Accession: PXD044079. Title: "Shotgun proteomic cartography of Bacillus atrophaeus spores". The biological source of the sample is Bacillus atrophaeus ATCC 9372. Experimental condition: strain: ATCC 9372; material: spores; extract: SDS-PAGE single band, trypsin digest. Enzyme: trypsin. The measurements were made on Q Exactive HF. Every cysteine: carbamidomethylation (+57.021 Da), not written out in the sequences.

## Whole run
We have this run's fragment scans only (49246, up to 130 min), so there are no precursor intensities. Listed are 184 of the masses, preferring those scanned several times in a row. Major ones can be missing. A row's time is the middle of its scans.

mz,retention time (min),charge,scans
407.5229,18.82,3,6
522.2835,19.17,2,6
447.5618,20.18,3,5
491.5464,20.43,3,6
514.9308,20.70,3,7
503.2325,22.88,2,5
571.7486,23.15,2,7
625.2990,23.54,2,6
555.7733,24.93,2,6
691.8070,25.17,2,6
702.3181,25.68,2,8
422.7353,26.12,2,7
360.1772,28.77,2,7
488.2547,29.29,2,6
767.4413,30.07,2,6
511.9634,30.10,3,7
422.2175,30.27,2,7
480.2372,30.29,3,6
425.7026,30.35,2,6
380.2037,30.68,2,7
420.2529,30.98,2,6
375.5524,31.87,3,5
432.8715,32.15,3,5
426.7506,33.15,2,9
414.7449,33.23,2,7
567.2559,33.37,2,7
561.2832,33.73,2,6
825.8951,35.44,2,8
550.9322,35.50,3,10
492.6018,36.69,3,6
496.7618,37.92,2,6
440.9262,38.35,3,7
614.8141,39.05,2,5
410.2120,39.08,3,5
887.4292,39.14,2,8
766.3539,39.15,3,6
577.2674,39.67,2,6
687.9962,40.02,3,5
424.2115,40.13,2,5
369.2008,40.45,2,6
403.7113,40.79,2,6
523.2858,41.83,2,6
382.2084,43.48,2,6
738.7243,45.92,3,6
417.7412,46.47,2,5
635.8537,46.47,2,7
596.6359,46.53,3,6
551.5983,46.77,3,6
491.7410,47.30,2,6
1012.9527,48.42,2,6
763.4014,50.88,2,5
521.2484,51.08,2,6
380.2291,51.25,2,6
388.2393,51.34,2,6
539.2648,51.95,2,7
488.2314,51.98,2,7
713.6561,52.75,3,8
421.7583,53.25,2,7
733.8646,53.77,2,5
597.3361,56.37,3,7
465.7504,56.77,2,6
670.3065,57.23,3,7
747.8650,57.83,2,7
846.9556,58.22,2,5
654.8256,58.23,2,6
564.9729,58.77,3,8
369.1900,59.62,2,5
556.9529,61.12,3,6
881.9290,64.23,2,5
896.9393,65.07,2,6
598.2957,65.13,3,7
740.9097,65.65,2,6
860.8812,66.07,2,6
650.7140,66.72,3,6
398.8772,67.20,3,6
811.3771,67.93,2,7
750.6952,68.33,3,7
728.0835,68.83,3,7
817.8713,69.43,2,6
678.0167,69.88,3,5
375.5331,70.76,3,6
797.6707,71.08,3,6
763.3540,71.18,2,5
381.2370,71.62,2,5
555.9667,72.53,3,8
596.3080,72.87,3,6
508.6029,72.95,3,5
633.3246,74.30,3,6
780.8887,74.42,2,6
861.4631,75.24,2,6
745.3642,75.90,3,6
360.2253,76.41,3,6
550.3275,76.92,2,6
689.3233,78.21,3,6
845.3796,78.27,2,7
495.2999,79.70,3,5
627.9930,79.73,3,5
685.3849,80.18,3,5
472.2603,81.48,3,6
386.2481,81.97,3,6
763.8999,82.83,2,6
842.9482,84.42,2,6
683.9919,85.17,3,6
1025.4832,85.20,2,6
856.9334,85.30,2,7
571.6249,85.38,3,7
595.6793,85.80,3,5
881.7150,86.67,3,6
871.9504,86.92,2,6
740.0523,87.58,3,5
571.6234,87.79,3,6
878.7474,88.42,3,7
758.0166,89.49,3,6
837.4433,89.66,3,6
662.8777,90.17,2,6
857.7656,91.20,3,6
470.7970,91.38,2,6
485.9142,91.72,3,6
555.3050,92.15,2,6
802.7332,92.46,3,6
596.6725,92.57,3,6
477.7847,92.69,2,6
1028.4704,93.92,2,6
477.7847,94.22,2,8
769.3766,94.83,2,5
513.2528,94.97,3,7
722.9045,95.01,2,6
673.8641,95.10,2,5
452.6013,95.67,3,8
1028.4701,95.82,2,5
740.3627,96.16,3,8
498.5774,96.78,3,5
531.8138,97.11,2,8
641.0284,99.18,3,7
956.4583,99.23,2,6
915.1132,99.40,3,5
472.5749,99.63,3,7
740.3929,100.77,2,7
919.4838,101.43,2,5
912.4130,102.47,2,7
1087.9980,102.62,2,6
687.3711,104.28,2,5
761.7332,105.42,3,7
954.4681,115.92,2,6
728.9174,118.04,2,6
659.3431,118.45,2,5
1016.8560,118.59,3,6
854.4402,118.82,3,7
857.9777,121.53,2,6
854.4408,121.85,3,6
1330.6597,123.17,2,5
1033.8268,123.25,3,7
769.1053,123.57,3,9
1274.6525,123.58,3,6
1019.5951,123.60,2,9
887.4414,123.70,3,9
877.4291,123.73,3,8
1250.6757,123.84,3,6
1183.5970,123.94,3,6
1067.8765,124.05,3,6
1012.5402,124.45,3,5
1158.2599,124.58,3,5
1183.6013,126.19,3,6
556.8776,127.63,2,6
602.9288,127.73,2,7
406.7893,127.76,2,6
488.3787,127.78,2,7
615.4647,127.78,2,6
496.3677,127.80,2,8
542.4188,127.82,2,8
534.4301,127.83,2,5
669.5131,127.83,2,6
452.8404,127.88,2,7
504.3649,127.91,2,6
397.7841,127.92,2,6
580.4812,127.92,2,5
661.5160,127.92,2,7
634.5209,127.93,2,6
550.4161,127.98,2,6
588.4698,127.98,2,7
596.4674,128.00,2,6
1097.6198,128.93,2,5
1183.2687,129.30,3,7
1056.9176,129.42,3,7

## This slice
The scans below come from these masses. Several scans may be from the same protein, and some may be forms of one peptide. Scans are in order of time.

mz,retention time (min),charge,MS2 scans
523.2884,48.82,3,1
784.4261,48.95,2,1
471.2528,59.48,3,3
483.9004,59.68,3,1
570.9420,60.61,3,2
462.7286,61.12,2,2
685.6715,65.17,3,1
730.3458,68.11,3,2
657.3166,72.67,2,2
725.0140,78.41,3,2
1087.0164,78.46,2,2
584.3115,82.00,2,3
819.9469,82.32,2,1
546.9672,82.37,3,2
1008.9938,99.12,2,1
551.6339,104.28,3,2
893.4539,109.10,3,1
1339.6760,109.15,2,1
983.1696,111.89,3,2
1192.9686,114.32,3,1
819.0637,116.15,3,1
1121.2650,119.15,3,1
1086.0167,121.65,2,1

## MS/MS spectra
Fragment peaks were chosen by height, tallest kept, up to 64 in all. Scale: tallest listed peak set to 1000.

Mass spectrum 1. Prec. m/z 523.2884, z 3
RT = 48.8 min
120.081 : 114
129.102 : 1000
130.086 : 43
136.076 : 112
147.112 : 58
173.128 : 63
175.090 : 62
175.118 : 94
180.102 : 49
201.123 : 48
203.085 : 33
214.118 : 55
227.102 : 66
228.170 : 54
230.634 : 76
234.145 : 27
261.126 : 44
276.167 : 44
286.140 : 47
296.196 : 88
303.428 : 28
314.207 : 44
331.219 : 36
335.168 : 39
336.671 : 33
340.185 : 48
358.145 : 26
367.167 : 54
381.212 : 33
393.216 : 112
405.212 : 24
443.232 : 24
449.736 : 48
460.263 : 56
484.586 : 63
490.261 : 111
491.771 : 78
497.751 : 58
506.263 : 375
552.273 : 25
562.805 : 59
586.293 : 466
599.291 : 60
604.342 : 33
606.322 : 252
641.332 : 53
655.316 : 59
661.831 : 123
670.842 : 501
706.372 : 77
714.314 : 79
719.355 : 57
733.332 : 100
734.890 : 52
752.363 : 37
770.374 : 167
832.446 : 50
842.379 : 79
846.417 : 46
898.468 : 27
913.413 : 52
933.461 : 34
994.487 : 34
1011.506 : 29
Proposed peptides: {"VKESIPELPDERR": "confident"}
From: Aspartyl/glutamyl-tRNA(Asn/Gln) amidotransferase subunit B (gatB, A0ABM5LTF7)
Marked peaks: 670.842: y11^2 | 506.263: y8^2 | 606.322: y10^2 | 661.831: y11-18^2 | 393.216: y6^2 | 490.261: y12^3 | 175.118: y1 | 230.634: y3^2 | 655.316: y5-17 | 562.805: y9^2 | 497.751: y8-17^2 | 460.263: y3 | 228.170: b2 | 734.890: y12^2 | 340.185: b3-17 | 331.219: y2 | 994.487: y8-17 | 336.671: y5^2 | 443.232: y3-17
Probable second peptide in the scan: MAQDFNYR (2+, m/z 522.73): 203.085: b2 | 599.291: y4 | 714.314: y5 | 842.379: y6 | 913.413: y7

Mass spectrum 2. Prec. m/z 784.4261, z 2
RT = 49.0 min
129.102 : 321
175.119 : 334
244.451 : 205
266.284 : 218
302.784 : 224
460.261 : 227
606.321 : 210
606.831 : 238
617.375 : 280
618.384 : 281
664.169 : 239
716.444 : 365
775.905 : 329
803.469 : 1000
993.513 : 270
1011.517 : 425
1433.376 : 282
The same neutral mass as scan 1, in a different charge state and at about the same time. Recurring here: that scan's y1, y3 and y10^2.
Proposed peptides: {"VKESIPELPDERR": "fairly confident"}
From: Aspartyl/glutamyl-tRNA(Asn/Gln) amidotransferase subunit B (gatB, A0ABM5LTF7)
Marked peaks: 1011.517: y8 | 175.119: y1 | 775.905: p-17^2 | 993.513: y8-18 | 460.261: y3 | 606.321: y10^2

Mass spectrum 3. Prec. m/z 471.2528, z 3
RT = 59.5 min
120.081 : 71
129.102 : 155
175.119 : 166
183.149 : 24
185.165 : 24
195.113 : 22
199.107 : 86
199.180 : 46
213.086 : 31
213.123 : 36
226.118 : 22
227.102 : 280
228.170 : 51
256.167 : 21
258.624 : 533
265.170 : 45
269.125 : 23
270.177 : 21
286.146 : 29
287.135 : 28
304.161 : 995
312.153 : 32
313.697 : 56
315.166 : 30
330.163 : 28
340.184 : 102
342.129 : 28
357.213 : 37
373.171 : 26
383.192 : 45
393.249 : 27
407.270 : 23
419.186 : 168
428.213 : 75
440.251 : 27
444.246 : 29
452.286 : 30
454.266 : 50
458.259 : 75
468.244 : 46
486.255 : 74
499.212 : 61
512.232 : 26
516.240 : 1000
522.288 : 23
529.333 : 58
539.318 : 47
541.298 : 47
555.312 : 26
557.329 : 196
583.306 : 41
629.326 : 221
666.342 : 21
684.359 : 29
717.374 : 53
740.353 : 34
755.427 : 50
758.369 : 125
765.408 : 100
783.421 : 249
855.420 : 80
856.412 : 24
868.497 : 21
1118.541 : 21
Against scan 2, the neutral mass is about 156.10 Da lighter. The peaks in common include scan 2's y1. Shifted by that mass: that scan's y3 to 304.161 (y2 here), y8 to 855.420 (y7 here).
Proposed peptides: {"VKESIPELPDER": "confident"}
From: Aspartyl/glutamyl-tRNA(Asn/Gln) amidotransferase subunit B (gatB, A0ABM5LTF7)
Marked peaks: 516.240: y4 | 304.161: y2 | 258.624: y4^2 | 227.102: internal-PE | 783.421: b7 | 629.326: y5 | 557.329: b5 | 419.186: y3 | 175.119: y1 | 758.369: y6 | 340.184: b3-17 | 765.408: b7-18 | 199.107: internal-PE-28 | 855.420: y7 | 428.213: y7^2 | 458.259: internal-KESI | 499.212: y4-17 | 529.333: a5 | 228.170: b2 | 755.427: a7 | 539.318: b5-18 | 357.213: b3 | 740.353: y6-18 | 312.153: internal-ESI-18 | 213.086: internal-PD | 315.166: y5^2 | 444.246: b4 | 330.163: internal-ESI | 287.135: y2-17 | 342.129: internal-PDE

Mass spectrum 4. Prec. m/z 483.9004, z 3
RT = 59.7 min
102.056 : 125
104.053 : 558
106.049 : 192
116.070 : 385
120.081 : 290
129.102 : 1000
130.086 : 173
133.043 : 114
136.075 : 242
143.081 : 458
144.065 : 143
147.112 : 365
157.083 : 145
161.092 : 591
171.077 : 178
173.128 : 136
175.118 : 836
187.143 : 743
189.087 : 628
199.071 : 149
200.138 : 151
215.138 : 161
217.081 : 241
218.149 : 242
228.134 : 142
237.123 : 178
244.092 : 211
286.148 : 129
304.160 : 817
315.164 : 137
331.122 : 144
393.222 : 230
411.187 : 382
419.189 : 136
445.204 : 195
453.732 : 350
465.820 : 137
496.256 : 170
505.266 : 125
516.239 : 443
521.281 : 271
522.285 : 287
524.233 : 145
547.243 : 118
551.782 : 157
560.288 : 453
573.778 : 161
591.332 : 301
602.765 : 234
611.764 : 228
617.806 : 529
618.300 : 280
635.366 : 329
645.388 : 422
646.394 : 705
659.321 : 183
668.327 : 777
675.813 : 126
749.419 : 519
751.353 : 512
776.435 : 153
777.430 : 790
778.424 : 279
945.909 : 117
Compared with scan 3, the neutral mass is about 37.94 Da heavier. Shared peaks include that scan's y1, y2, y3, y4 and y5^2.
Proposed peptides: {"VKESIPELPDER, carrying a calcium ion in place of two protons (+37.947 Da) at an undetermined site": "fairly confident"}
From: Aspartyl/glutamyl-tRNA(Asn/Gln) amidotransferase subunit B (gatB, A0ABM5LTF7)
Marked peaks: 175.118: y1 | 304.160: y2 | 516.239: y4 | 411.187: b7^2 | 602.765: y10-18^2 | 611.764: y10^2 | 315.164: y5^2 | 419.189: y3 | 286.148: y2-18 | 675.813: y11^2 | 102.056: E immonium | 547.243: y9^2

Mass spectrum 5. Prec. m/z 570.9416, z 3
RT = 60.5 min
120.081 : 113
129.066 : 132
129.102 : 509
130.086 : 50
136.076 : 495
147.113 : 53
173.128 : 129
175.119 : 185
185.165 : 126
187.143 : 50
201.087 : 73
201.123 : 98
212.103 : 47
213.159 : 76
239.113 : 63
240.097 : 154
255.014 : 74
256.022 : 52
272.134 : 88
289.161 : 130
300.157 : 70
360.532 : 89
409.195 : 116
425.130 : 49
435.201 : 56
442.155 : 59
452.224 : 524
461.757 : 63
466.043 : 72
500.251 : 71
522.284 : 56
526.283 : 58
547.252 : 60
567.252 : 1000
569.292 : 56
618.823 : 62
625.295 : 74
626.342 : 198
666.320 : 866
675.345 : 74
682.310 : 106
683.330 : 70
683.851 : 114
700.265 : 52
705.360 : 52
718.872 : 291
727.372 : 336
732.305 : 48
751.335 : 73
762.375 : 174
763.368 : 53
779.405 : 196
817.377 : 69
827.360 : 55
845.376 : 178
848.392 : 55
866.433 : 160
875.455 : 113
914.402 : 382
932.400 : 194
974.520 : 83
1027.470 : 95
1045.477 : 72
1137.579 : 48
Proposed peptides: {"LTHTGDGYSLVDYNR": "confident"}
From: Aspartyl/glutamyl-tRNA(Asn/Gln) amidotransferase subunit B (gatB, A0ABM5LTF7)
Marked peaks: 567.252: y4 | 666.320: y5 | 452.224: y3 | 136.076: Y immonium | 914.402: b9-18 | 779.405: y6 | 932.400: b9 | 175.119: y1 | 845.376: b8 | 762.375: y6-17 | 866.433: y7 | 289.161: y2 | 173.128: internal-SL-28 | 185.165: internal-LV-28 | 682.310: b7 | 201.123: internal-SL | 1027.470: b10-18 | 272.134: y2-17 | 213.159: internal-LV | 625.295: b6 | 1045.477: b10 | 817.377: a8 | 239.113: internal-TH | 435.201: y3-17 | 827.360: b8-18 | 187.143: a2

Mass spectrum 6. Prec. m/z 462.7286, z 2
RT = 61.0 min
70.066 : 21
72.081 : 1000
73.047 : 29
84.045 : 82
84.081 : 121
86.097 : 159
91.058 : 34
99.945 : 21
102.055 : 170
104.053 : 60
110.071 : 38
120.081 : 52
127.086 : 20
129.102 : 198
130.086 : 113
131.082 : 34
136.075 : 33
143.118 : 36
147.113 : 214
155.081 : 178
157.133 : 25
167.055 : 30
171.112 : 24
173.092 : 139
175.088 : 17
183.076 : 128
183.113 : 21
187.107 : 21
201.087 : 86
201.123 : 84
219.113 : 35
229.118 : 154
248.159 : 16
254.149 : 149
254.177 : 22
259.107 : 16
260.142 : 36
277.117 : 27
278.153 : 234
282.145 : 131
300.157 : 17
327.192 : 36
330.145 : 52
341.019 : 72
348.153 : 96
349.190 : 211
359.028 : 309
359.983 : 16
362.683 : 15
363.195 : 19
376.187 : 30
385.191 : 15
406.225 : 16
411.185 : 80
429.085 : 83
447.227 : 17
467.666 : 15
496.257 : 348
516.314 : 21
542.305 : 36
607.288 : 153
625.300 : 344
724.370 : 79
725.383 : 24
Proposed peptides: {"EAVEFAMK": "confident"}
From: Aspartyl/glutamyl-tRNA(Asn/Gln) amidotransferase subunit B (gatB, A0ABM5LTF7)
Marked peaks: 72.081: V immonium | 496.257: y4 | 625.300: y5 | 278.153: y2 | 147.113: y1 | 349.190: y3 | 129.102: y1-18 | 102.055: a1 | 229.118: internal-VE | 607.288: y5-18 | 173.092: a2 | 282.145: b3-18 | 183.076: b2-18 | 84.081: K-17 immonium | 130.086: y1-17 | 348.153: internal-EFA | 201.087: b2 | 201.123: internal-VE-28 | 84.045: E-18 immonium | 411.185: b4-18 | 724.370: y6 | 104.053: M immonium | 120.081: F immonium | 330.145: internal-EFA-18 | 260.142: y2-18 | 143.118: internal-AV-28 | 219.113: internal-FA | 376.187: internal-VEF | 277.117: internal-EF | 171.112: internal-AV | 300.157: b3 | 259.107: internal-EF-18 | 362.683: y6^2

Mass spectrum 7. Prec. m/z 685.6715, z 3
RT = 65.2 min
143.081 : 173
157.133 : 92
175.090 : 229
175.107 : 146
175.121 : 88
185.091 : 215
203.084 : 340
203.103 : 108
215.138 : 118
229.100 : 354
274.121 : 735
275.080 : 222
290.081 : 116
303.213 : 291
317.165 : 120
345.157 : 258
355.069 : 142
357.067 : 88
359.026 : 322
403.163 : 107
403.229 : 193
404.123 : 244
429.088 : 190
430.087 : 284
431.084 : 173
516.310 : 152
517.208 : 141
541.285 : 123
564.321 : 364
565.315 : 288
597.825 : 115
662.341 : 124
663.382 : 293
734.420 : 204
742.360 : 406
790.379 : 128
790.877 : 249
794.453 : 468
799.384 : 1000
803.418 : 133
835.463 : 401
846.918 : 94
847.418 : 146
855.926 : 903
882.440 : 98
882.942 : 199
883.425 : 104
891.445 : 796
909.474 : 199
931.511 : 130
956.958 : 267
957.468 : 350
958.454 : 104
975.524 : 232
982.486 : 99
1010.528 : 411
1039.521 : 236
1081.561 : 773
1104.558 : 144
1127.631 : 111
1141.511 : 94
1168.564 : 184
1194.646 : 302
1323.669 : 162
Proposed peptides: {"AAMALNCEIATDTKFDRK": "confident"}
From: Aspartyl/glutamyl-tRNA(Asn/Gln) amidotransferase subunit B (gatB, A0ABM5LTF7)
Marked peaks: 799.384: y13^2 | 855.926: y14^2 | 891.445: y15^2 | 1081.561: y9 | 274.121: b3 | 794.453: y6 | 1010.528: y8 | 742.360: y12^2 | 957.468: y16^2 iso1 | 203.084: internal-AM | 1194.646: y10 | 303.213: y2 | 565.315: y4 | 956.958: y16^2 | 345.157: b4 | 790.877: y13-17^2 | 404.123: internal-NCE | 175.090: internal-AM-28 | 275.080: internal-NC | 882.942: y15-17^2 | 909.474: y7 | 143.081: b2 | 1323.669: y11 | 847.418: y14-17^2 | 517.208: internal-LNCE | 790.379: y13-18^2 | 662.341: y11^2 | 541.285: y9^2 | 317.165: a4 | 290.081: internal-CE | 597.825: y10^2 | 403.163: internal-CEI | 882.440: y15-18^2 | 846.918: y14-18^2

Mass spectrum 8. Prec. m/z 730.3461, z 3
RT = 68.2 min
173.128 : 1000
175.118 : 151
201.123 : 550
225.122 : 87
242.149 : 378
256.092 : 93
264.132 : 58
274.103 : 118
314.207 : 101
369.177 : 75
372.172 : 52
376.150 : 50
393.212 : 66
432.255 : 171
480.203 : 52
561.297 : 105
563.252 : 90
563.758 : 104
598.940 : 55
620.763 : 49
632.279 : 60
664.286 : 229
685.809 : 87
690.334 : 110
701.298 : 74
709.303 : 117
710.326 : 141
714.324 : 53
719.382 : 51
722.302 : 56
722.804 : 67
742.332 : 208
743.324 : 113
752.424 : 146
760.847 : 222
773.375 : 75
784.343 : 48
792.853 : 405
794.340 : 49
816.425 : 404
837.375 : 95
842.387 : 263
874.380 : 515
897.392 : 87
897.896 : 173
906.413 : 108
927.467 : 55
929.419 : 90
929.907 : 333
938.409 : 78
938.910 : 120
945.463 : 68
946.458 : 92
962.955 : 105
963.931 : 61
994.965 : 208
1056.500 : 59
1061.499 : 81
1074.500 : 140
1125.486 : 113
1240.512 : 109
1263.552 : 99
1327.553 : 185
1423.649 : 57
Proposed peptides: {"SIIQYTGVSDCKM[+15.9949]EEGSLR": "confident"}
From: Aspartyl/glutamyl-tRNA(Asn/Gln) amidotransferase subunit B (gatB, A0ABM5LTF7)
Marked peaks: 173.128: a2 | 201.123: b2 | 874.380: y15^2 | 792.853: y14^2 | 242.149: internal-IQ | 929.907: y16-17^2 | 842.387: y15-64^2 | 664.286: y11^2 | 760.847: y14-64^2 | 994.965: y17^2 | 742.332: y13^2 | 1327.553: y11 | 432.255: y4 | 175.118: y1 | 710.326: y13-64^2 | 938.910: y16^2 iso1 | 274.103: internal-EGS | 1125.486: y9 | 690.334: y6 | 1240.512: y10 | 906.413: y16-64^2 | 962.955: y17-64^2 | 561.297: y5 | 563.758: y9^2 iso1 | 314.207: b3 | 1263.552: y11-64 | 837.375: y7 | 256.092: internal-EGS-18 | 929.419: y16-18^2 | 563.252: y9^2 | 1061.499: y9-64 | 938.409: y16^2 | 773.375: y7-64 | 632.279: y11-64^2 | 620.763: y10^2 | 784.343: y14-17^2

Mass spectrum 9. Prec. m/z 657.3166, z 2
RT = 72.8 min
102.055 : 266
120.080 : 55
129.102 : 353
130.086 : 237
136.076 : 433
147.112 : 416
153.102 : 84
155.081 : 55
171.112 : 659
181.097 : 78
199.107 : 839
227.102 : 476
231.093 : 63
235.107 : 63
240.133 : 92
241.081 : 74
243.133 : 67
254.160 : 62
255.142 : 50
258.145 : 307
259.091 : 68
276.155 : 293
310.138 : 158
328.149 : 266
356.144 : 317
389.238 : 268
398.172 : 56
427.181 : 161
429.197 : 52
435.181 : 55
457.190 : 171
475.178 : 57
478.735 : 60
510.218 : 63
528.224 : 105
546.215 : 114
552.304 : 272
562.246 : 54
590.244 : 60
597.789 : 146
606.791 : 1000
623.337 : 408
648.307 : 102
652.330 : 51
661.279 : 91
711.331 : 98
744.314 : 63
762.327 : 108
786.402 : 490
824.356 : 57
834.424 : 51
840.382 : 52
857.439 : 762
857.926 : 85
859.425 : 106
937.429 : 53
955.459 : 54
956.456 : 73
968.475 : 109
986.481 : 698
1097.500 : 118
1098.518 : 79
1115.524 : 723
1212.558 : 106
Proposed peptides: {"TPEEAYAYLEK": "confident"}
From: Aspartyl/glutamyl-tRNA(Asn/Gln) amidotransferase subunit B (gatB, A0ABM5LTF7)
Marked peaks: 606.791: y10^2 | 199.107: b2 | 857.439: y7 | 1115.524: y9 | 986.481: y8 | 171.112: a2 | 786.402: y6 | 227.102: internal-PE | 136.076: Y immonium | 147.112: y1 | 623.337: y5 | 129.102: y1-18 | 356.144: internal-PEE | 258.145: y2-18 | 276.155: y2 | 552.304: y4 | 389.238: y3 | 328.149: b3 | 102.055: E immonium | 130.086: y1-17 | 457.190: b4 | 427.181: internal-PEEA | 310.138: b3-18 | 597.789: y10-18^2 | 1097.500: y9-18 | 968.475: y8-18 | 762.327: b7 | 528.224: b5 | 648.307: p-18^2 | 661.279: internal-PEEAYA | 181.097: b2-18 | 241.081: internal-EE-18 | 259.091: internal-EE | 243.133: internal-LE | 235.107: internal-AY | 510.218: b5-18 | 744.314: b7-18 | 590.244: internal-PEEAY | 398.172: internal-YAY | 429.197: a4

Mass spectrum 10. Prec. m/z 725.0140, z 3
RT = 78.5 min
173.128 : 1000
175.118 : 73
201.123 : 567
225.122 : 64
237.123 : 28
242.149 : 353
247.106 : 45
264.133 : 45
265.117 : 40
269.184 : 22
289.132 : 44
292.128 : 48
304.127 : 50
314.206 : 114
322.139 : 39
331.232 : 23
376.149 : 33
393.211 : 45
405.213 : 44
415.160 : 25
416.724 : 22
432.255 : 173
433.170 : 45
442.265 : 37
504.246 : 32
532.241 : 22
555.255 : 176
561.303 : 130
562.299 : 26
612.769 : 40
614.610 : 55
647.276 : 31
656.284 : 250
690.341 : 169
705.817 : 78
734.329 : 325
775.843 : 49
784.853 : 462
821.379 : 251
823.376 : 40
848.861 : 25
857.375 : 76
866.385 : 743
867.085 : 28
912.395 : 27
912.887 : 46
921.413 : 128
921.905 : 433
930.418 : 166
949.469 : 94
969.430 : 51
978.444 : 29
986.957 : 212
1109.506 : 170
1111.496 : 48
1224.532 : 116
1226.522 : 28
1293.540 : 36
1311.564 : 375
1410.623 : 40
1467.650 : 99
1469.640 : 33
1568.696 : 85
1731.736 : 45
Against scan 8, this peptide measures about 16.00 Da lighter. Recurring here: that scan's b2, b3, y1, y4, y5 and y6. Shifted by that mass, divided by the ion's charge: that scan's y7 to 821.379, y9 to 1109.506, y9^2 to 555.255, y10^2 to 612.769, y11 to 1311.564.
Proposed peptides: {"SIIQYTGVSDCKMEEGSLR": "confident"}
From: Aspartyl/glutamyl-tRNA(Asn/Gln) amidotransferase subunit B (gatB, A0ABM5LTF7)
Marked peaks: 173.128: a2 | 866.385: y15^2 | 201.123: b2 | 784.853: y14^2 | 921.905: y16-17^2 | 1311.564: y11 | 242.149: internal-IQ | 734.329: y13^2 | 821.379: y7 | 656.284: y11^2 | 986.957: y17^2 | 555.255: y9^2 | 432.255: y4 | 1109.506: y9 | 690.341: y6 | 930.418: y16^2 | 561.303: y5 | 921.413: y16-18^2 | 314.206: b3 | 1467.650: y13 | 949.469: y8 | 1568.696: y14 | 705.817: y12^2 | 857.375: y15-18^2 | 175.118: y1 | 304.127: internal-YTG-18 | 775.843: y14-18^2 | 292.128: internal-QY | 264.133: internal-QY-28 | 247.106: internal-YT-18 | 405.213: internal-IQY | 289.132: internal-CK | 1410.623: y12 | 265.117: internal-YT | 612.769: y10^2 | 322.139: internal-YTG | 442.265: b4 | 647.276: y11-18^2 | 978.444: y17-17^2 | 237.123: internal-YT-28

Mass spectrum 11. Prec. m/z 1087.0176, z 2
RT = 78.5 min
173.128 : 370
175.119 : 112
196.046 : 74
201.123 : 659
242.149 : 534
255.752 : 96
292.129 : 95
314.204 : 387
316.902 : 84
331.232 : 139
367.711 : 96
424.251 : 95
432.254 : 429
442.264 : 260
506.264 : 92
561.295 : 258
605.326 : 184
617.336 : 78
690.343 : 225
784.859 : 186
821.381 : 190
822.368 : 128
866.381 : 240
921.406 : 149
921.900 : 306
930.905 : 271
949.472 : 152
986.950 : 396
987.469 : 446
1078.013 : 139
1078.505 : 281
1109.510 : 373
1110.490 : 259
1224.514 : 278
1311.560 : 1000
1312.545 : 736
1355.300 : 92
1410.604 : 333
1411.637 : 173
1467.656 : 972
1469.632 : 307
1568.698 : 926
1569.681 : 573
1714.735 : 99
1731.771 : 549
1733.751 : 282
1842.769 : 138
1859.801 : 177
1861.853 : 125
The same neutral mass as scan 10, in a different charge state and at about the same time. Shared peaks include scan 10's y8, y9, y11, y13, y14, y14^2, y15^2 and y17^2.
Proposed peptides: {"SIIQYTGVSDCKMEEGSLR": "confident"}
From: Aspartyl/glutamyl-tRNA(Asn/Gln) amidotransferase subunit B (gatB, A0ABM5LTF7)
Marked peaks: 1311.560: y11 | 1467.656: y13 | 1568.698: y14 | 201.123: b2 | 1731.771: y15 | 242.149: internal-IQ | 432.254: y4 | 986.950: y17^2 | 314.204: b3 | 1109.510: y9 | 173.128: a2 | 921.900: y16-17^2 | 1078.505: p-17^2 | 1224.514: y10 | 442.264: b4 | 561.295: y5 | 866.381: y15^2 | 690.343: y6 | 821.381: y7 | 784.859: y14^2 | 605.326: b5 | 1859.801: y16 | 949.472: y8 | 921.406: y16-18^2 | 1078.013: p-18^2 | 1842.769: y16-17 | 175.119: y1 | 1714.735: y15-17 | 424.251: b4-18 | 292.129: internal-QY

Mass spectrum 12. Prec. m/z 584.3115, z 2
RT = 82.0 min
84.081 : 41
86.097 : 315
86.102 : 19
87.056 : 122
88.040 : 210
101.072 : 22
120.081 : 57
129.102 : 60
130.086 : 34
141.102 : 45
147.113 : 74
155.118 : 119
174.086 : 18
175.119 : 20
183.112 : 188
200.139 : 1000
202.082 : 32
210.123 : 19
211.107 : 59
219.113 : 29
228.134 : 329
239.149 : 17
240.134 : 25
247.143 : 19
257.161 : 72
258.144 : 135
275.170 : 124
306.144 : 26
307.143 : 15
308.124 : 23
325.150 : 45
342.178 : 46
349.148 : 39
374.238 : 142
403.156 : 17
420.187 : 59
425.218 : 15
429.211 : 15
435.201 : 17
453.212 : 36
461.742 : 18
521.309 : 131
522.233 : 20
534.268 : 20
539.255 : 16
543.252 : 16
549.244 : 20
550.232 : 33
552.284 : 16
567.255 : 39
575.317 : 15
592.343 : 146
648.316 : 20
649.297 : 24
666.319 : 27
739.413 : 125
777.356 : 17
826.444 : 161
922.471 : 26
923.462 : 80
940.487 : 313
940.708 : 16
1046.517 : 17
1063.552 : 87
Proposed peptides: {"NLNSFAFVQK": "confident"}
From: Aspartyl/glutamyl-tRNA(Asn/Gln) amidotransferase subunit B (gatB, A0ABM5LTF7)
Marked peaks: 200.139: a2 | 228.134: b2 | 86.097: L/I immonium | 940.487: y8 | 826.444: y7 | 592.343: y5 | 374.238: y3 | 258.144: y2-17 | 521.309: y4 | 739.413: y6 | 275.170: y2 | 87.056: a1 | 923.462: y8-17 | 147.113: y1 | 257.161: y2-18 | 129.102: y1-18 | 420.187: internal-NSFA | 211.107: b2-17 | 120.081: F immonium | 342.178: b3 | 325.150: b3-17 | 84.081: K-17 immonium | 349.148: internal-NSF | 453.212: internal-SFAF | 130.086: y1-17 | 202.082: internal-NS | 219.113: internal-FA | 922.471: y8-18 | 306.144: internal-SFA | 101.072: Q immonium | 247.143: internal-FV | 210.123: b2-18 | 461.742: y8-18^2 | 174.086: internal-NS-28 | 777.356: b7-17 | 429.211: b4

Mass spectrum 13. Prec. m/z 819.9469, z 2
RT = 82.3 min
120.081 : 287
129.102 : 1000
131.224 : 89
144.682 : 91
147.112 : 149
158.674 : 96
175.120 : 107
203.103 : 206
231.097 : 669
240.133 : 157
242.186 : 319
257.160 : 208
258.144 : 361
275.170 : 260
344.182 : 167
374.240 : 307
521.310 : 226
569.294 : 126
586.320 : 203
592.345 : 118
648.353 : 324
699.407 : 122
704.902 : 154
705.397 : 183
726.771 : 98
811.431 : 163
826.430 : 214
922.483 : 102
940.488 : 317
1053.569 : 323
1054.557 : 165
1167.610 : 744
Against scan 12, this peptide measures about 471.27 Da heavier. The peaks in common include scan 12's y1, y2, y3, y4, y5 and y8. Moved by the same mass: scan 12's b2 to 699.407 (b6 here).
Proposed peptides: {"TELKNLNSFAFVQK": "confident"}
From: Aspartyl/glutamyl-tRNA(Asn/Gln) amidotransferase subunit B (gatB, A0ABM5LTF7)
Marked peaks: 129.102: y1-18 | 1167.610: y10 | 231.097: b2 | 258.144: y2-17 | 648.353: y11^2 | 1053.569: y9 | 242.186: internal-LK | 940.488: y8 | 374.240: y3 | 120.081: F immonium | 275.170: y2 | 521.310: y4 | 257.160: y2-18 | 203.103: a2 | 586.320: b5 | 344.182: b3 | 811.431: p-17^2 | 704.902: y12^2 | 147.112: y1 | 569.294: b5-17 | 699.407: b6 | 592.345: y5 | 922.483: y8-18

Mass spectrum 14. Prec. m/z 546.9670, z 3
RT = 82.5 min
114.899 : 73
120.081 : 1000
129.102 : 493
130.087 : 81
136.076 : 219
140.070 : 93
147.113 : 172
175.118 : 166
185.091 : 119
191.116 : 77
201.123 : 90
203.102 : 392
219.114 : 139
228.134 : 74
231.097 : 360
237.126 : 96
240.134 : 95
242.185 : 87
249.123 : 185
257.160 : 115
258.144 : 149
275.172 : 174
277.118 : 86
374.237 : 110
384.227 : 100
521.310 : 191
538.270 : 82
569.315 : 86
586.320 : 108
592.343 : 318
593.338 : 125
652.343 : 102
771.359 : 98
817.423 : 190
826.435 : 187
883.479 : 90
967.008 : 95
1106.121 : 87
The same neutral mass as scan 13, in a different charge state and at about the same time. Shared peaks include that scan's b2, b5, y1, y2, y3, y4 and y5.
Proposed peptides: {"TELKNLNSFAFVQK": "confident"}
From: Aspartyl/glutamyl-tRNA(Asn/Gln) amidotransferase subunit B (gatB, A0ABM5LTF7)
Marked peaks: 120.081: F immonium | 129.102: y1-18 | 203.102: a2 | 231.097: b2 | 592.343: y5 | 521.310: y4 | 826.435: y7 | 275.172: y2 | 147.113: y1 | 258.144: y2-17 | 219.114: internal-FA | 257.160: y2-18 | 374.237: y3 | 586.320: b5 | 242.185: internal-LK | 130.087: y1-17 | 191.116: internal-FA-28 | 228.134: internal-NL

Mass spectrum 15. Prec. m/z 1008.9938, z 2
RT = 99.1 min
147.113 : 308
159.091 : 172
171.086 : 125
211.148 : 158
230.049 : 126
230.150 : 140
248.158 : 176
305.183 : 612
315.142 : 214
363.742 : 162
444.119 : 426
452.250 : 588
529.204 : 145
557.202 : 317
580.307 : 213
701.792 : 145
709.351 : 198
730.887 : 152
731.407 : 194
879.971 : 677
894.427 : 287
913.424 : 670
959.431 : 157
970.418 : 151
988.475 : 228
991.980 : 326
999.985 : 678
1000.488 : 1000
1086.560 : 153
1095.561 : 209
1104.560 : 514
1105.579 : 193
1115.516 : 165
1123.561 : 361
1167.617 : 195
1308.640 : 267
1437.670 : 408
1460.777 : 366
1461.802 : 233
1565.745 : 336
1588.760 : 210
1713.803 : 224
Proposed peptides: {"CDAN[-17.0265]ISLRPIGQEQFGTK": "tentative"}
From: Aspartyl/glutamyl-tRNA(Asn/Gln) amidotransferase subunit B (gatB, A0ABM5LTF7), if the peptide is right
Marked peaks: 1000.488: p-17^2 | 999.985: p-18^2 | 913.424: b8 | 305.183: y3 | 452.250: y4 | 1104.560: y10 | 444.119: b4 | 1437.670: b13 | 1460.777: y13 | 1123.561: b10 | 1565.745: b14 | 557.202: b5 | 147.113: y1 | 894.427: y8 | 1308.640: b12 | 580.307: y5 | 1095.561: a10 | 709.351: y6 | 248.158: y2 | 1086.560: y10-18 | 730.887: y13^2 | 529.204: a5 | 230.150: y2-18

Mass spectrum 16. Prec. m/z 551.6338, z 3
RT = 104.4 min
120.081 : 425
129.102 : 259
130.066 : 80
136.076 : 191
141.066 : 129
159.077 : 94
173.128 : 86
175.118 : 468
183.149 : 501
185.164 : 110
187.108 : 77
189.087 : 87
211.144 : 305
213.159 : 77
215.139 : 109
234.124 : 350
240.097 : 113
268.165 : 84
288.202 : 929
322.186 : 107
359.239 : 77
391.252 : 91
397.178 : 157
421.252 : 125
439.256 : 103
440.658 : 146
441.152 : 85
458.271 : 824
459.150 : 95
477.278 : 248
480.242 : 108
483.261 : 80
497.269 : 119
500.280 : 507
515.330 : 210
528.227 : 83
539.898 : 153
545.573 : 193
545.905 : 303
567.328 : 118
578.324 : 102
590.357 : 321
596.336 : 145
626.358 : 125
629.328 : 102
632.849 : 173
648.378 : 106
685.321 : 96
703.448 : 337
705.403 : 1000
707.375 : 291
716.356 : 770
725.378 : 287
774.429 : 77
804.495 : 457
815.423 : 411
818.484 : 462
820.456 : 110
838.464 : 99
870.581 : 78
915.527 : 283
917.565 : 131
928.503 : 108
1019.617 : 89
Proposed peptides: {"QGTPLVEIVSEPDIR": "confident"}
From: Aspartyl/glutamyl-tRNA(Asn/Gln) amidotransferase subunit B (gatB, A0ABM5LTF7)
Marked peaks: 288.202: y2 | 716.356: y6 | 500.280: y4 | 175.118: y1 | 815.423: y7 | 707.375: b7-18 | 725.378: b7 | 596.336: b6 | 497.269: b5 | 820.456: b8-18 | 480.242: b5-17 | 928.503: y8 | 439.256: internal-PLVE | 578.324: b6-18 | 629.328: y5 | 838.464: b8 | 483.261: y4-17
Probable second peptide in the scan: NFEMDTLTLLSSKR (3+, m/z 552.29): 477.278: y4 | 590.357: y5 | 703.448: y6 | 804.495: y7

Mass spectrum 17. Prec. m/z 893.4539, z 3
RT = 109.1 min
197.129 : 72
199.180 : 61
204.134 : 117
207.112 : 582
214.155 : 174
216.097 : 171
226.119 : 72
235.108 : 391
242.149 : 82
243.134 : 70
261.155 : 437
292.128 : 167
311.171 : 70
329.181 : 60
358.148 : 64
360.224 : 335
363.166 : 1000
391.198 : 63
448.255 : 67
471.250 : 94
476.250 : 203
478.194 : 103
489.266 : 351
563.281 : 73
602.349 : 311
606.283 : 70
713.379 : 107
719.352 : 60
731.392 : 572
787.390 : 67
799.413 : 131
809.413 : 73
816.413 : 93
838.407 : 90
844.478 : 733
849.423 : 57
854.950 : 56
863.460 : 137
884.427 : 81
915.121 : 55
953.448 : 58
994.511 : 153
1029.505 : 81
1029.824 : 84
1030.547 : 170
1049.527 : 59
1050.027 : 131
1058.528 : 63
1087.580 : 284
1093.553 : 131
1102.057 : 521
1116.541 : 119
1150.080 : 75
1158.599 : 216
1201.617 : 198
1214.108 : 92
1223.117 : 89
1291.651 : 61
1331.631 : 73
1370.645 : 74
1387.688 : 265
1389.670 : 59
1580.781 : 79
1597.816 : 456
Proposed peptides: {"AYQISQFDKPIGENGWIEIEVGGK": "confident"}
From: Aspartyl/glutamyl-tRNA(Asn/Gln) amidotransferase subunit B (gatB, A0ABM5LTF7)
Marked peaks: 363.166: b3 | 844.478: y8 | 207.112: a2 | 731.392: y7 | 1102.057: y20^2 | 1597.816: y15 | 261.155: y3 | 235.108: b2 | 489.266: y5 | 360.224: y4 | 602.349: y6 | 1087.580: y10 | 1387.688: y13 | 1158.599: y21^2 | 476.250: b4 | 1201.617: y11 | 214.155: internal-QI-28 | 216.097: internal-SQ | 1030.547: y9 | 292.128: internal-YQ | 994.511: y18^2 | 863.460: y16^2 | 1050.027: y19-17^2 | 799.413: y15^2 | 204.134: y2 | 713.379: y7-18 | 478.194: internal-SQFD | 471.250: y5-18 | 1214.108: y22-17^2 | 838.407: b7 | 242.149: internal-QI | 1580.781: y15-17 | 1150.080: y21-17^2 | 1370.645: y13-17 | 563.281: b5 | 243.134: internal-IE | 311.171: internal-QIS-18 | 448.255: a4 | 787.390: b14-18^2 | 358.148: internal-NGW | 1058.528: y19^2 | 391.198: internal-FDK | 329.181: internal-QIS | 1049.527: y19-18^2 | 854.950: y16-17^2

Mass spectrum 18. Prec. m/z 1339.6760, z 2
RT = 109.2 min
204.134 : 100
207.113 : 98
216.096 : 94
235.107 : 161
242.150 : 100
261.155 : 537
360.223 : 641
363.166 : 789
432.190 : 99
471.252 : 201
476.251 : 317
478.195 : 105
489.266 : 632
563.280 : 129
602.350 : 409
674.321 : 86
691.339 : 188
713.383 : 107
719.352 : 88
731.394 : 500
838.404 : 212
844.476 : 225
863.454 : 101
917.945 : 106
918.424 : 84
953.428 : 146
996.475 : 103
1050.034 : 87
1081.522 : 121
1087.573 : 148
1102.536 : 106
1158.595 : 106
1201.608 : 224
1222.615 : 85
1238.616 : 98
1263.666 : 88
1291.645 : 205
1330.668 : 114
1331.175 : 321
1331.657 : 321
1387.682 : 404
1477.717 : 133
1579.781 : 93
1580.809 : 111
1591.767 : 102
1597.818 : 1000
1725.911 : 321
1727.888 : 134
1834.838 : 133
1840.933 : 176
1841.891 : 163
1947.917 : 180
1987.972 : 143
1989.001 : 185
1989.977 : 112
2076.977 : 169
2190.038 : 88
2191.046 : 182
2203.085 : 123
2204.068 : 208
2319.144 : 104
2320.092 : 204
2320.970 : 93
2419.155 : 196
Same neutral mass as scan 17, at another charge and at about the same time. The peaks in common include scan 17's y7, y8, y10, y11, y13, y15, y16^2 and y21^2.
Proposed peptides: {"AYQISQFDKPIGENGWIEIEVGGK": "confident"}
From: Aspartyl/glutamyl-tRNA(Asn/Gln) amidotransferase subunit B (gatB, A0ABM5LTF7)
Marked peaks: 1597.818: y15 | 363.166: b3 | 360.223: y4 | 489.266: y5 | 261.155: y3 | 731.394: y7 | 602.350: y6 | 1387.682: y13 | 1331.175: p-17^2 | 1331.657: b12-17 | 1725.911: y16 | 476.251: b4 | 844.476: y8 | 1201.608: y11 | 838.404: b7 | 1291.645: b11 | 471.252: y5-18 | 691.339: b6 | 1840.933: y17 | 2076.977: b18 | 235.107: b2 | 1087.573: y10 | 953.428: b8 | 1477.717: b13 | 563.280: b5 | 2203.085: y20 | 1081.522: b9 | 1330.668: y12 | 1580.809: y15-17 | 713.383: y7-18 | 917.945: b16^2 | 1158.595: y21^2 | 478.195: internal-SQFD | 2319.144: b20 | 1591.767: b14 | 863.454: y16^2 | 242.150: internal-QI | 204.134: y2 | 207.113: a2 | 216.096: internal-SQ | 1579.781: y15-18 | 1263.666: a11 | 1050.034: y19-17^2 | 674.321: b6-17 | 1222.615: y22^2

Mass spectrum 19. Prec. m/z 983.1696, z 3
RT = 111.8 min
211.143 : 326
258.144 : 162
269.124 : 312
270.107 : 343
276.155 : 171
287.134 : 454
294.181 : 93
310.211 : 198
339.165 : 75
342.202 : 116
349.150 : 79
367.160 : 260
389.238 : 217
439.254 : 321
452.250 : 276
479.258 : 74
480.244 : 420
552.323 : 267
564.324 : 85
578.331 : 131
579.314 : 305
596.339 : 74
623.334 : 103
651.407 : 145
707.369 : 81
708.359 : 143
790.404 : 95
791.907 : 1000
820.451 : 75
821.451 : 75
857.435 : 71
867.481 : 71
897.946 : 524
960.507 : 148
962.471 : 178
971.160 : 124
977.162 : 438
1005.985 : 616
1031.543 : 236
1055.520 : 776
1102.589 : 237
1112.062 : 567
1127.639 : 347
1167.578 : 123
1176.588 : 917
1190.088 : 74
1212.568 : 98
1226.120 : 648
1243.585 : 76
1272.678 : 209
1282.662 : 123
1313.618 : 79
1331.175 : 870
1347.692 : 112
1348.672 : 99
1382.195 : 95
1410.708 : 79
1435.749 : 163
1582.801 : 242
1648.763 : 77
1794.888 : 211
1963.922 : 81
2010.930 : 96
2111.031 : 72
Relative to scan 16, this peptide measures about 1294.61 Da heavier. Recurring here: that scan's b6. Moved by the same mass: that scan's y2 to 1582.801 (y13 here), y4 to 1794.888 (y15 here), y6 to 2010.930 (y17 here).
Proposed peptides: {"QGTPLVEIVSEPDIRTPEEAYAYLEK": "confident"}
From: Aspartyl/glutamyl-tRNA(Asn/Gln) amidotransferase subunit B (gatB, A0ABM5LTF7)
Marked peaks: 791.907: y13^2 | 1176.588: y20^2 | 1331.175: y23^2 | 1055.520: y18^2 | 1226.120: y21^2 | 1005.985: y17^2 | 1112.062: y19^2 | 897.946: y15^2 | 287.134: b3 | 977.162: p-18^3 | 480.244: b5-17 | 270.107: b3-17 | 211.143: internal-PL | 439.254: internal-PLVE | 269.124: b3-18 | 579.314: b6-17 | 367.160: b4-17 | 1582.801: y13 | 389.238: y3 | 1794.888: y15 | 310.211: internal-PLV | 962.471: y16^2 | 276.155: y2 | 258.144: y2-18 | 651.407: internal-PLVEIV | 708.359: b7-17 | 578.331: b6-18 | 1167.578: y20-18^2 | 1282.662: y22^2 | 342.202: internal-LVE | 1347.692: b13-18 | 623.334: y5 | 1348.672: b13-17 | 1212.568: y10 | 2010.930: y17 | 707.369: b7-18 | 1313.618: y11 | 821.451: b8-17 | 820.451: b8-18 | 1190.088: b22-17^2 | 596.339: b6 | 479.258: b5-18 | 857.435: y7

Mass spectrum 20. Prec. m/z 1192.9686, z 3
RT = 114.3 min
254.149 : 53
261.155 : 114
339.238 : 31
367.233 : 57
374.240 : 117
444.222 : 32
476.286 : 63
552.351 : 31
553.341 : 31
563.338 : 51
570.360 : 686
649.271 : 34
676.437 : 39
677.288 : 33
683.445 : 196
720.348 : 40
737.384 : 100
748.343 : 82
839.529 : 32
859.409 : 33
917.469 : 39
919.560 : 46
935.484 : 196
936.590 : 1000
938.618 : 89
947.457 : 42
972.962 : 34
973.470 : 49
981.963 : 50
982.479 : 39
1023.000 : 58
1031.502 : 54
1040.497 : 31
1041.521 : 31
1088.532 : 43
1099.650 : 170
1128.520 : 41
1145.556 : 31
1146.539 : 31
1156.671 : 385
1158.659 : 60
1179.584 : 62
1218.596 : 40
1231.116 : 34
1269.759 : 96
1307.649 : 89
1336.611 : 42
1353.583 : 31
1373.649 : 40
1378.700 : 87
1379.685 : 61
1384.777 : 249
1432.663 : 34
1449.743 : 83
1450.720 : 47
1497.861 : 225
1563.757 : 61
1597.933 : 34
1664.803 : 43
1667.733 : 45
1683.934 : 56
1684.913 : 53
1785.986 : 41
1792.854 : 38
Proposed peptides: {"SKIFSSSPTPFGAAANTQTSVIDLGYPGVLPVLNK": "confident"}
From: Aspartyl/glutamyl-tRNA(Asn/Gln) amidotransferase subunit B (gatB, A0ABM5LTF7)
Marked peaks: 936.590: y9 | 570.360: y5 | 1156.671: y11 | 1384.777: y13 | 1497.861: y14 | 935.484: b9 | 683.445: y6 | 1099.650: y10 | 374.240: y3 | 261.155: y2 | 737.384: b7 | 1269.759: y12 | 1307.649: b13 | 1378.700: b14 | 1449.743: b15 | 476.286: b4 | 1179.584: b11 | 1563.757: b16 | 367.233: internal-PGVL | 1031.502: b21-18^2 | 254.149: internal-PGV | 981.963: b20-18^2 | 919.560: y9-17 | 1664.803: b17 | 1088.532: b22-17^2 | 947.457: b19^2 | 720.348: b7-17 | 1218.596: b12-18 | 917.469: b9-18 | 982.479: b20-17^2 | 1792.854: b18 | 1231.116: b25-17^2 | 839.529: y8 | 444.222: internal-PFGAA | 553.341: y5-17 | 1145.556: b23-18^2

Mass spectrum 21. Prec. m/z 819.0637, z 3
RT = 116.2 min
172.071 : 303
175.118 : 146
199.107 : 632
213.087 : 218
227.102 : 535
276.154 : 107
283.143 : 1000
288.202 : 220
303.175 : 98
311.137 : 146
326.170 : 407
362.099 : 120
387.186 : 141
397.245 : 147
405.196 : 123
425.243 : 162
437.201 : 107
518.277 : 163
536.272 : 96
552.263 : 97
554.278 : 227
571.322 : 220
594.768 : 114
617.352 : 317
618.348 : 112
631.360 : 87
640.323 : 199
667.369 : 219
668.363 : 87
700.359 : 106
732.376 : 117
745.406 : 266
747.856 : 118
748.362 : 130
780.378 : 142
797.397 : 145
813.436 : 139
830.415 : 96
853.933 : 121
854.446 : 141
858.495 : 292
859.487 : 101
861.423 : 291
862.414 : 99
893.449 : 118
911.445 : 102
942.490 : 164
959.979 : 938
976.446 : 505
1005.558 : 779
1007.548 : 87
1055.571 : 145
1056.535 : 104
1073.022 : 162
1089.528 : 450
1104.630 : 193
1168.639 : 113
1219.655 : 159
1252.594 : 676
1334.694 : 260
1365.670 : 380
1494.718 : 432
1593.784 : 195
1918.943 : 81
Proposed peptides: {"YFPEPDLVELYIDEDWKQR": "confident"}
From: Aspartyl/glutamyl-tRNA(Asn/Gln) amidotransferase subunit B (gatB, A0ABM5LTF7)
Marked peaks: 283.143: a2 | 959.979: y15^2 | 1252.594: y9 | 199.107: internal-PE-28 | 227.102: internal-PE | 976.446: y7 | 1089.528: y8 | 1494.718: y11 | 326.170: internal-PDL | 1365.670: y10 | 617.352: y4 | 861.423: y6 | 554.278: internal-PDLVE | 213.087: internal-PD | 1593.784: y12 | 1073.022: y17^2 | 175.118: y1 | 311.137: b2 | 797.397: y12^2 | 748.362: y11^2 iso1 | 853.933: y13^2 | 747.856: y11^2 | 732.376: y5 | 911.445: y14^2 | 303.175: y2 | 552.263: internal-PEPDL | 1918.943: y15
Probable second peptide in the scan: GNMDDVFINIIEEK (2+, m/z 818.90): 172.071: b2 | 276.154: y2 | 405.196: y3 | 518.277: y4 | 631.360: y5 | 745.406: y6 | 858.495: y7 | 1005.558: y8 | 1104.630: y9 | 1219.655: y10

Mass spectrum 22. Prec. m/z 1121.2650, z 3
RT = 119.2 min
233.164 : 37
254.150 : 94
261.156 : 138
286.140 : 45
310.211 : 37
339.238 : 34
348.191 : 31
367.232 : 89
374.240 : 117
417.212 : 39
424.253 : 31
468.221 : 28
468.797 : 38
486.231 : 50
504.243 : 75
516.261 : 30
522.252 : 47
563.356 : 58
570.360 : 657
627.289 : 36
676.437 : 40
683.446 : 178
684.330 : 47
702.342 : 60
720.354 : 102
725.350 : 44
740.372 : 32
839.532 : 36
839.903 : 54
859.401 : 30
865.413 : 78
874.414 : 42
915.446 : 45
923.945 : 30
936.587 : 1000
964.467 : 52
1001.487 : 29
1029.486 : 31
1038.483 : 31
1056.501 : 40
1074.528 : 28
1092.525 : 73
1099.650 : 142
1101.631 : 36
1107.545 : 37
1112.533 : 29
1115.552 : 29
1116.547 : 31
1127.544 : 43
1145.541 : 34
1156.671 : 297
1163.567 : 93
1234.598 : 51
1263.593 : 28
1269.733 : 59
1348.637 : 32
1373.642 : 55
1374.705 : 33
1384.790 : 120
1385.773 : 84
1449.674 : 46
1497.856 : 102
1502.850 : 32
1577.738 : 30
Relative to scan 20, the neutral mass is about 215.11 Da lighter. The peaks in common include that scan's y6, y8, y9, y10, y11, y12, y13 and y14. Shifted by that mass: scan 20's b11 to 964.467 (b9 here), b13 to 1092.525 (b11 here), b14 to 1163.567 (b12 here), b16 to 1348.637 (b14 here), b17 to 1449.674 (b15 here).
Proposed peptides: {"IFSSSPTPFGAAANTQTSVIDLGYPGVLPVLNK": "confident"}
From: Aspartyl/glutamyl-tRNA(Asn/Gln) amidotransferase subunit B (gatB, A0ABM5LTF7)
Marked peaks: 936.587: y9 | 570.360: y5 | 1156.671: y11 | 683.446: y6 | 1099.650: y10 | 261.156: b2 | 1384.790: y13 | 374.240: y3 | 720.354: b7 | 1497.856: y14 | 254.150: internal-PGV | 1163.567: b12 | 367.232: internal-PGVL | 504.243: b5-18 | 1092.525: b11 | 702.342: b7-18 | 1269.733: y12 | 563.356: internal-PGVLPV | 964.467: b9 | 1234.598: b13 | 522.252: b5 | 1449.674: b15 | 286.140: internal-SPT | 417.212: b4-18 | 468.797: y9^2 | 233.164: a2 | 310.211: internal-VLP | 839.532: y8 | 1145.541: b12-18 | 1348.637: b14 | 348.191: b3 | 424.253: internal-PVLN | 1577.738: b16 | 1074.528: b11-18

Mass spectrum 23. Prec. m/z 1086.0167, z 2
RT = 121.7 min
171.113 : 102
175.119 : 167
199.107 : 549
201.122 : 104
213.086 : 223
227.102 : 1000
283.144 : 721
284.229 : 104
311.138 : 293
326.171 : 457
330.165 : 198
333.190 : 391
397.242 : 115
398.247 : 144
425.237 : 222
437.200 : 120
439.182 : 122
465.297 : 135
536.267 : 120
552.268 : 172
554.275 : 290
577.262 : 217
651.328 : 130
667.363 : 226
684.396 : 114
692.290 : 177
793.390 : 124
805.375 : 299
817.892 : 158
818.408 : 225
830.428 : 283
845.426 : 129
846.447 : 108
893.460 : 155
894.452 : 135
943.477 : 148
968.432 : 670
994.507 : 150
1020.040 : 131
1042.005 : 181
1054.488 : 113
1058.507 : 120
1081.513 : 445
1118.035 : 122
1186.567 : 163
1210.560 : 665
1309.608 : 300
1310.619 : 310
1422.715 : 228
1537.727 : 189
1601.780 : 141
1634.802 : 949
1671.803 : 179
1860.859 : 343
Against scan 21, the neutral mass is about 284.15 Da lighter. Shared peaks include scan 21's b2. Shifted by that mass: scan 21's y6 to 577.262 (y4 here), y7 to 692.290 (y5 here), y8 to 805.375 (y6 here), y9 to 968.432 (y7 here), y10 to 1081.513 (y8 here).
Proposed peptides: {"YFPEPDLVELYIDEDWK": "confident"}
From: Aspartyl/glutamyl-tRNA(Asn/Gln) amidotransferase subunit B (gatB, A0ABM5LTF7)
Marked peaks: 227.102: internal-PE | 1634.802: y13 | 283.144: a2 | 968.432: y7 | 1210.560: y9 | 199.107: internal-PE-28 | 326.171: internal-PDL | 1081.513: y8 | 333.190: y2 | 1860.859: y15 | 1310.619: y10 iso1 | 1309.608: y10 | 805.375: y6 | 311.138: b2 | 1422.715: y11 | 667.363: internal-PDLVEL | 213.086: internal-PD | 425.237: internal-PDLV | 577.262: y4 | 1537.727: y12 | 692.290: y5 | 552.268: internal-PEPDL | 817.892: y13^2 | 651.328: internal-PEPDLV | 439.182: internal-PEPD

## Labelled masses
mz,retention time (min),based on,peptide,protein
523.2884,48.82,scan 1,VKESIPELPDERR,gatB
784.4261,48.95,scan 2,VKESIPELPDERR,gatB
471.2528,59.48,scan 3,VKESIPELPDER,gatB
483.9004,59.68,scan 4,"VKESIPELPDER and a calcium ion in place of two protons (+37.947 Da), position not fixed by the fragments",gatB
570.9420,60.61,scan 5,LTHTGDGYSLVDYNR,gatB
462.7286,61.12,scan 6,EAVEFAMK,gatB
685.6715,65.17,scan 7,AAMALNCEIATDTKFDRK,gatB
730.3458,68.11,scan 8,SIIQYTGVSDCKM[+15.9949]EEGSLR,gatB
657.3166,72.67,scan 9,TPEEAYAYLEK,gatB
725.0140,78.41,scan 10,SIIQYTGVSDCKMEEGSLR,gatB
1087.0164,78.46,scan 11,SIIQYTGVSDCKMEEGSLR,gatB
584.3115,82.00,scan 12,NLNSFAFVQK,gatB
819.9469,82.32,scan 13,TELKNLNSFAFVQK,gatB
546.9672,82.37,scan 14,TELKNLNSFAFVQK,gatB
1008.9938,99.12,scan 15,CDAN[-17.0265]ISLRPIGQEQFGTK (uncertain),"gatB, if the peptide is right"
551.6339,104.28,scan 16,QGTPLVEIVSEPDIR,gatB
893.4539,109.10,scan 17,AYQISQFDKPIGENGWIEIEVGGK,gatB
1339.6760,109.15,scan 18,AYQISQFDKPIGENGWIEIEVGGK,gatB
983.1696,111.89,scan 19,QGTPLVEIVSEPDIRTPEEAYAYLEK,gatB
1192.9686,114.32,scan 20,SKIFSSSPTPFGAAANTQTSVIDLGYPGVLPVLNK,gatB
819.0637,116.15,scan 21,YFPEPDLVELYIDEDWKQR,gatB
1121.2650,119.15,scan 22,IFSSSPTPFGAAANTQTSVIDLGYPGVLPVLNK,gatB
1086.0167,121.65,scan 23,YFPEPDLVELYIDEDWK,gatB

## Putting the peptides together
- Scans 1, 2, 3, 4, 5, 6, 7, 8, 9, 10, 11, 12, 13, 14, 16, 17, 18, 19, 20, 21, 22 and 23: 16 peptides of Aspartyl/glutamyl-tRNA(Asn/Gln) amidotransferase subunit B (gatB, A0ABM5LTF7). These scans cover residues 19-79, 89-112, 130-170, 173-191, 210-223 and 270-301 of its 476 residues. Scan 15 may belong here too.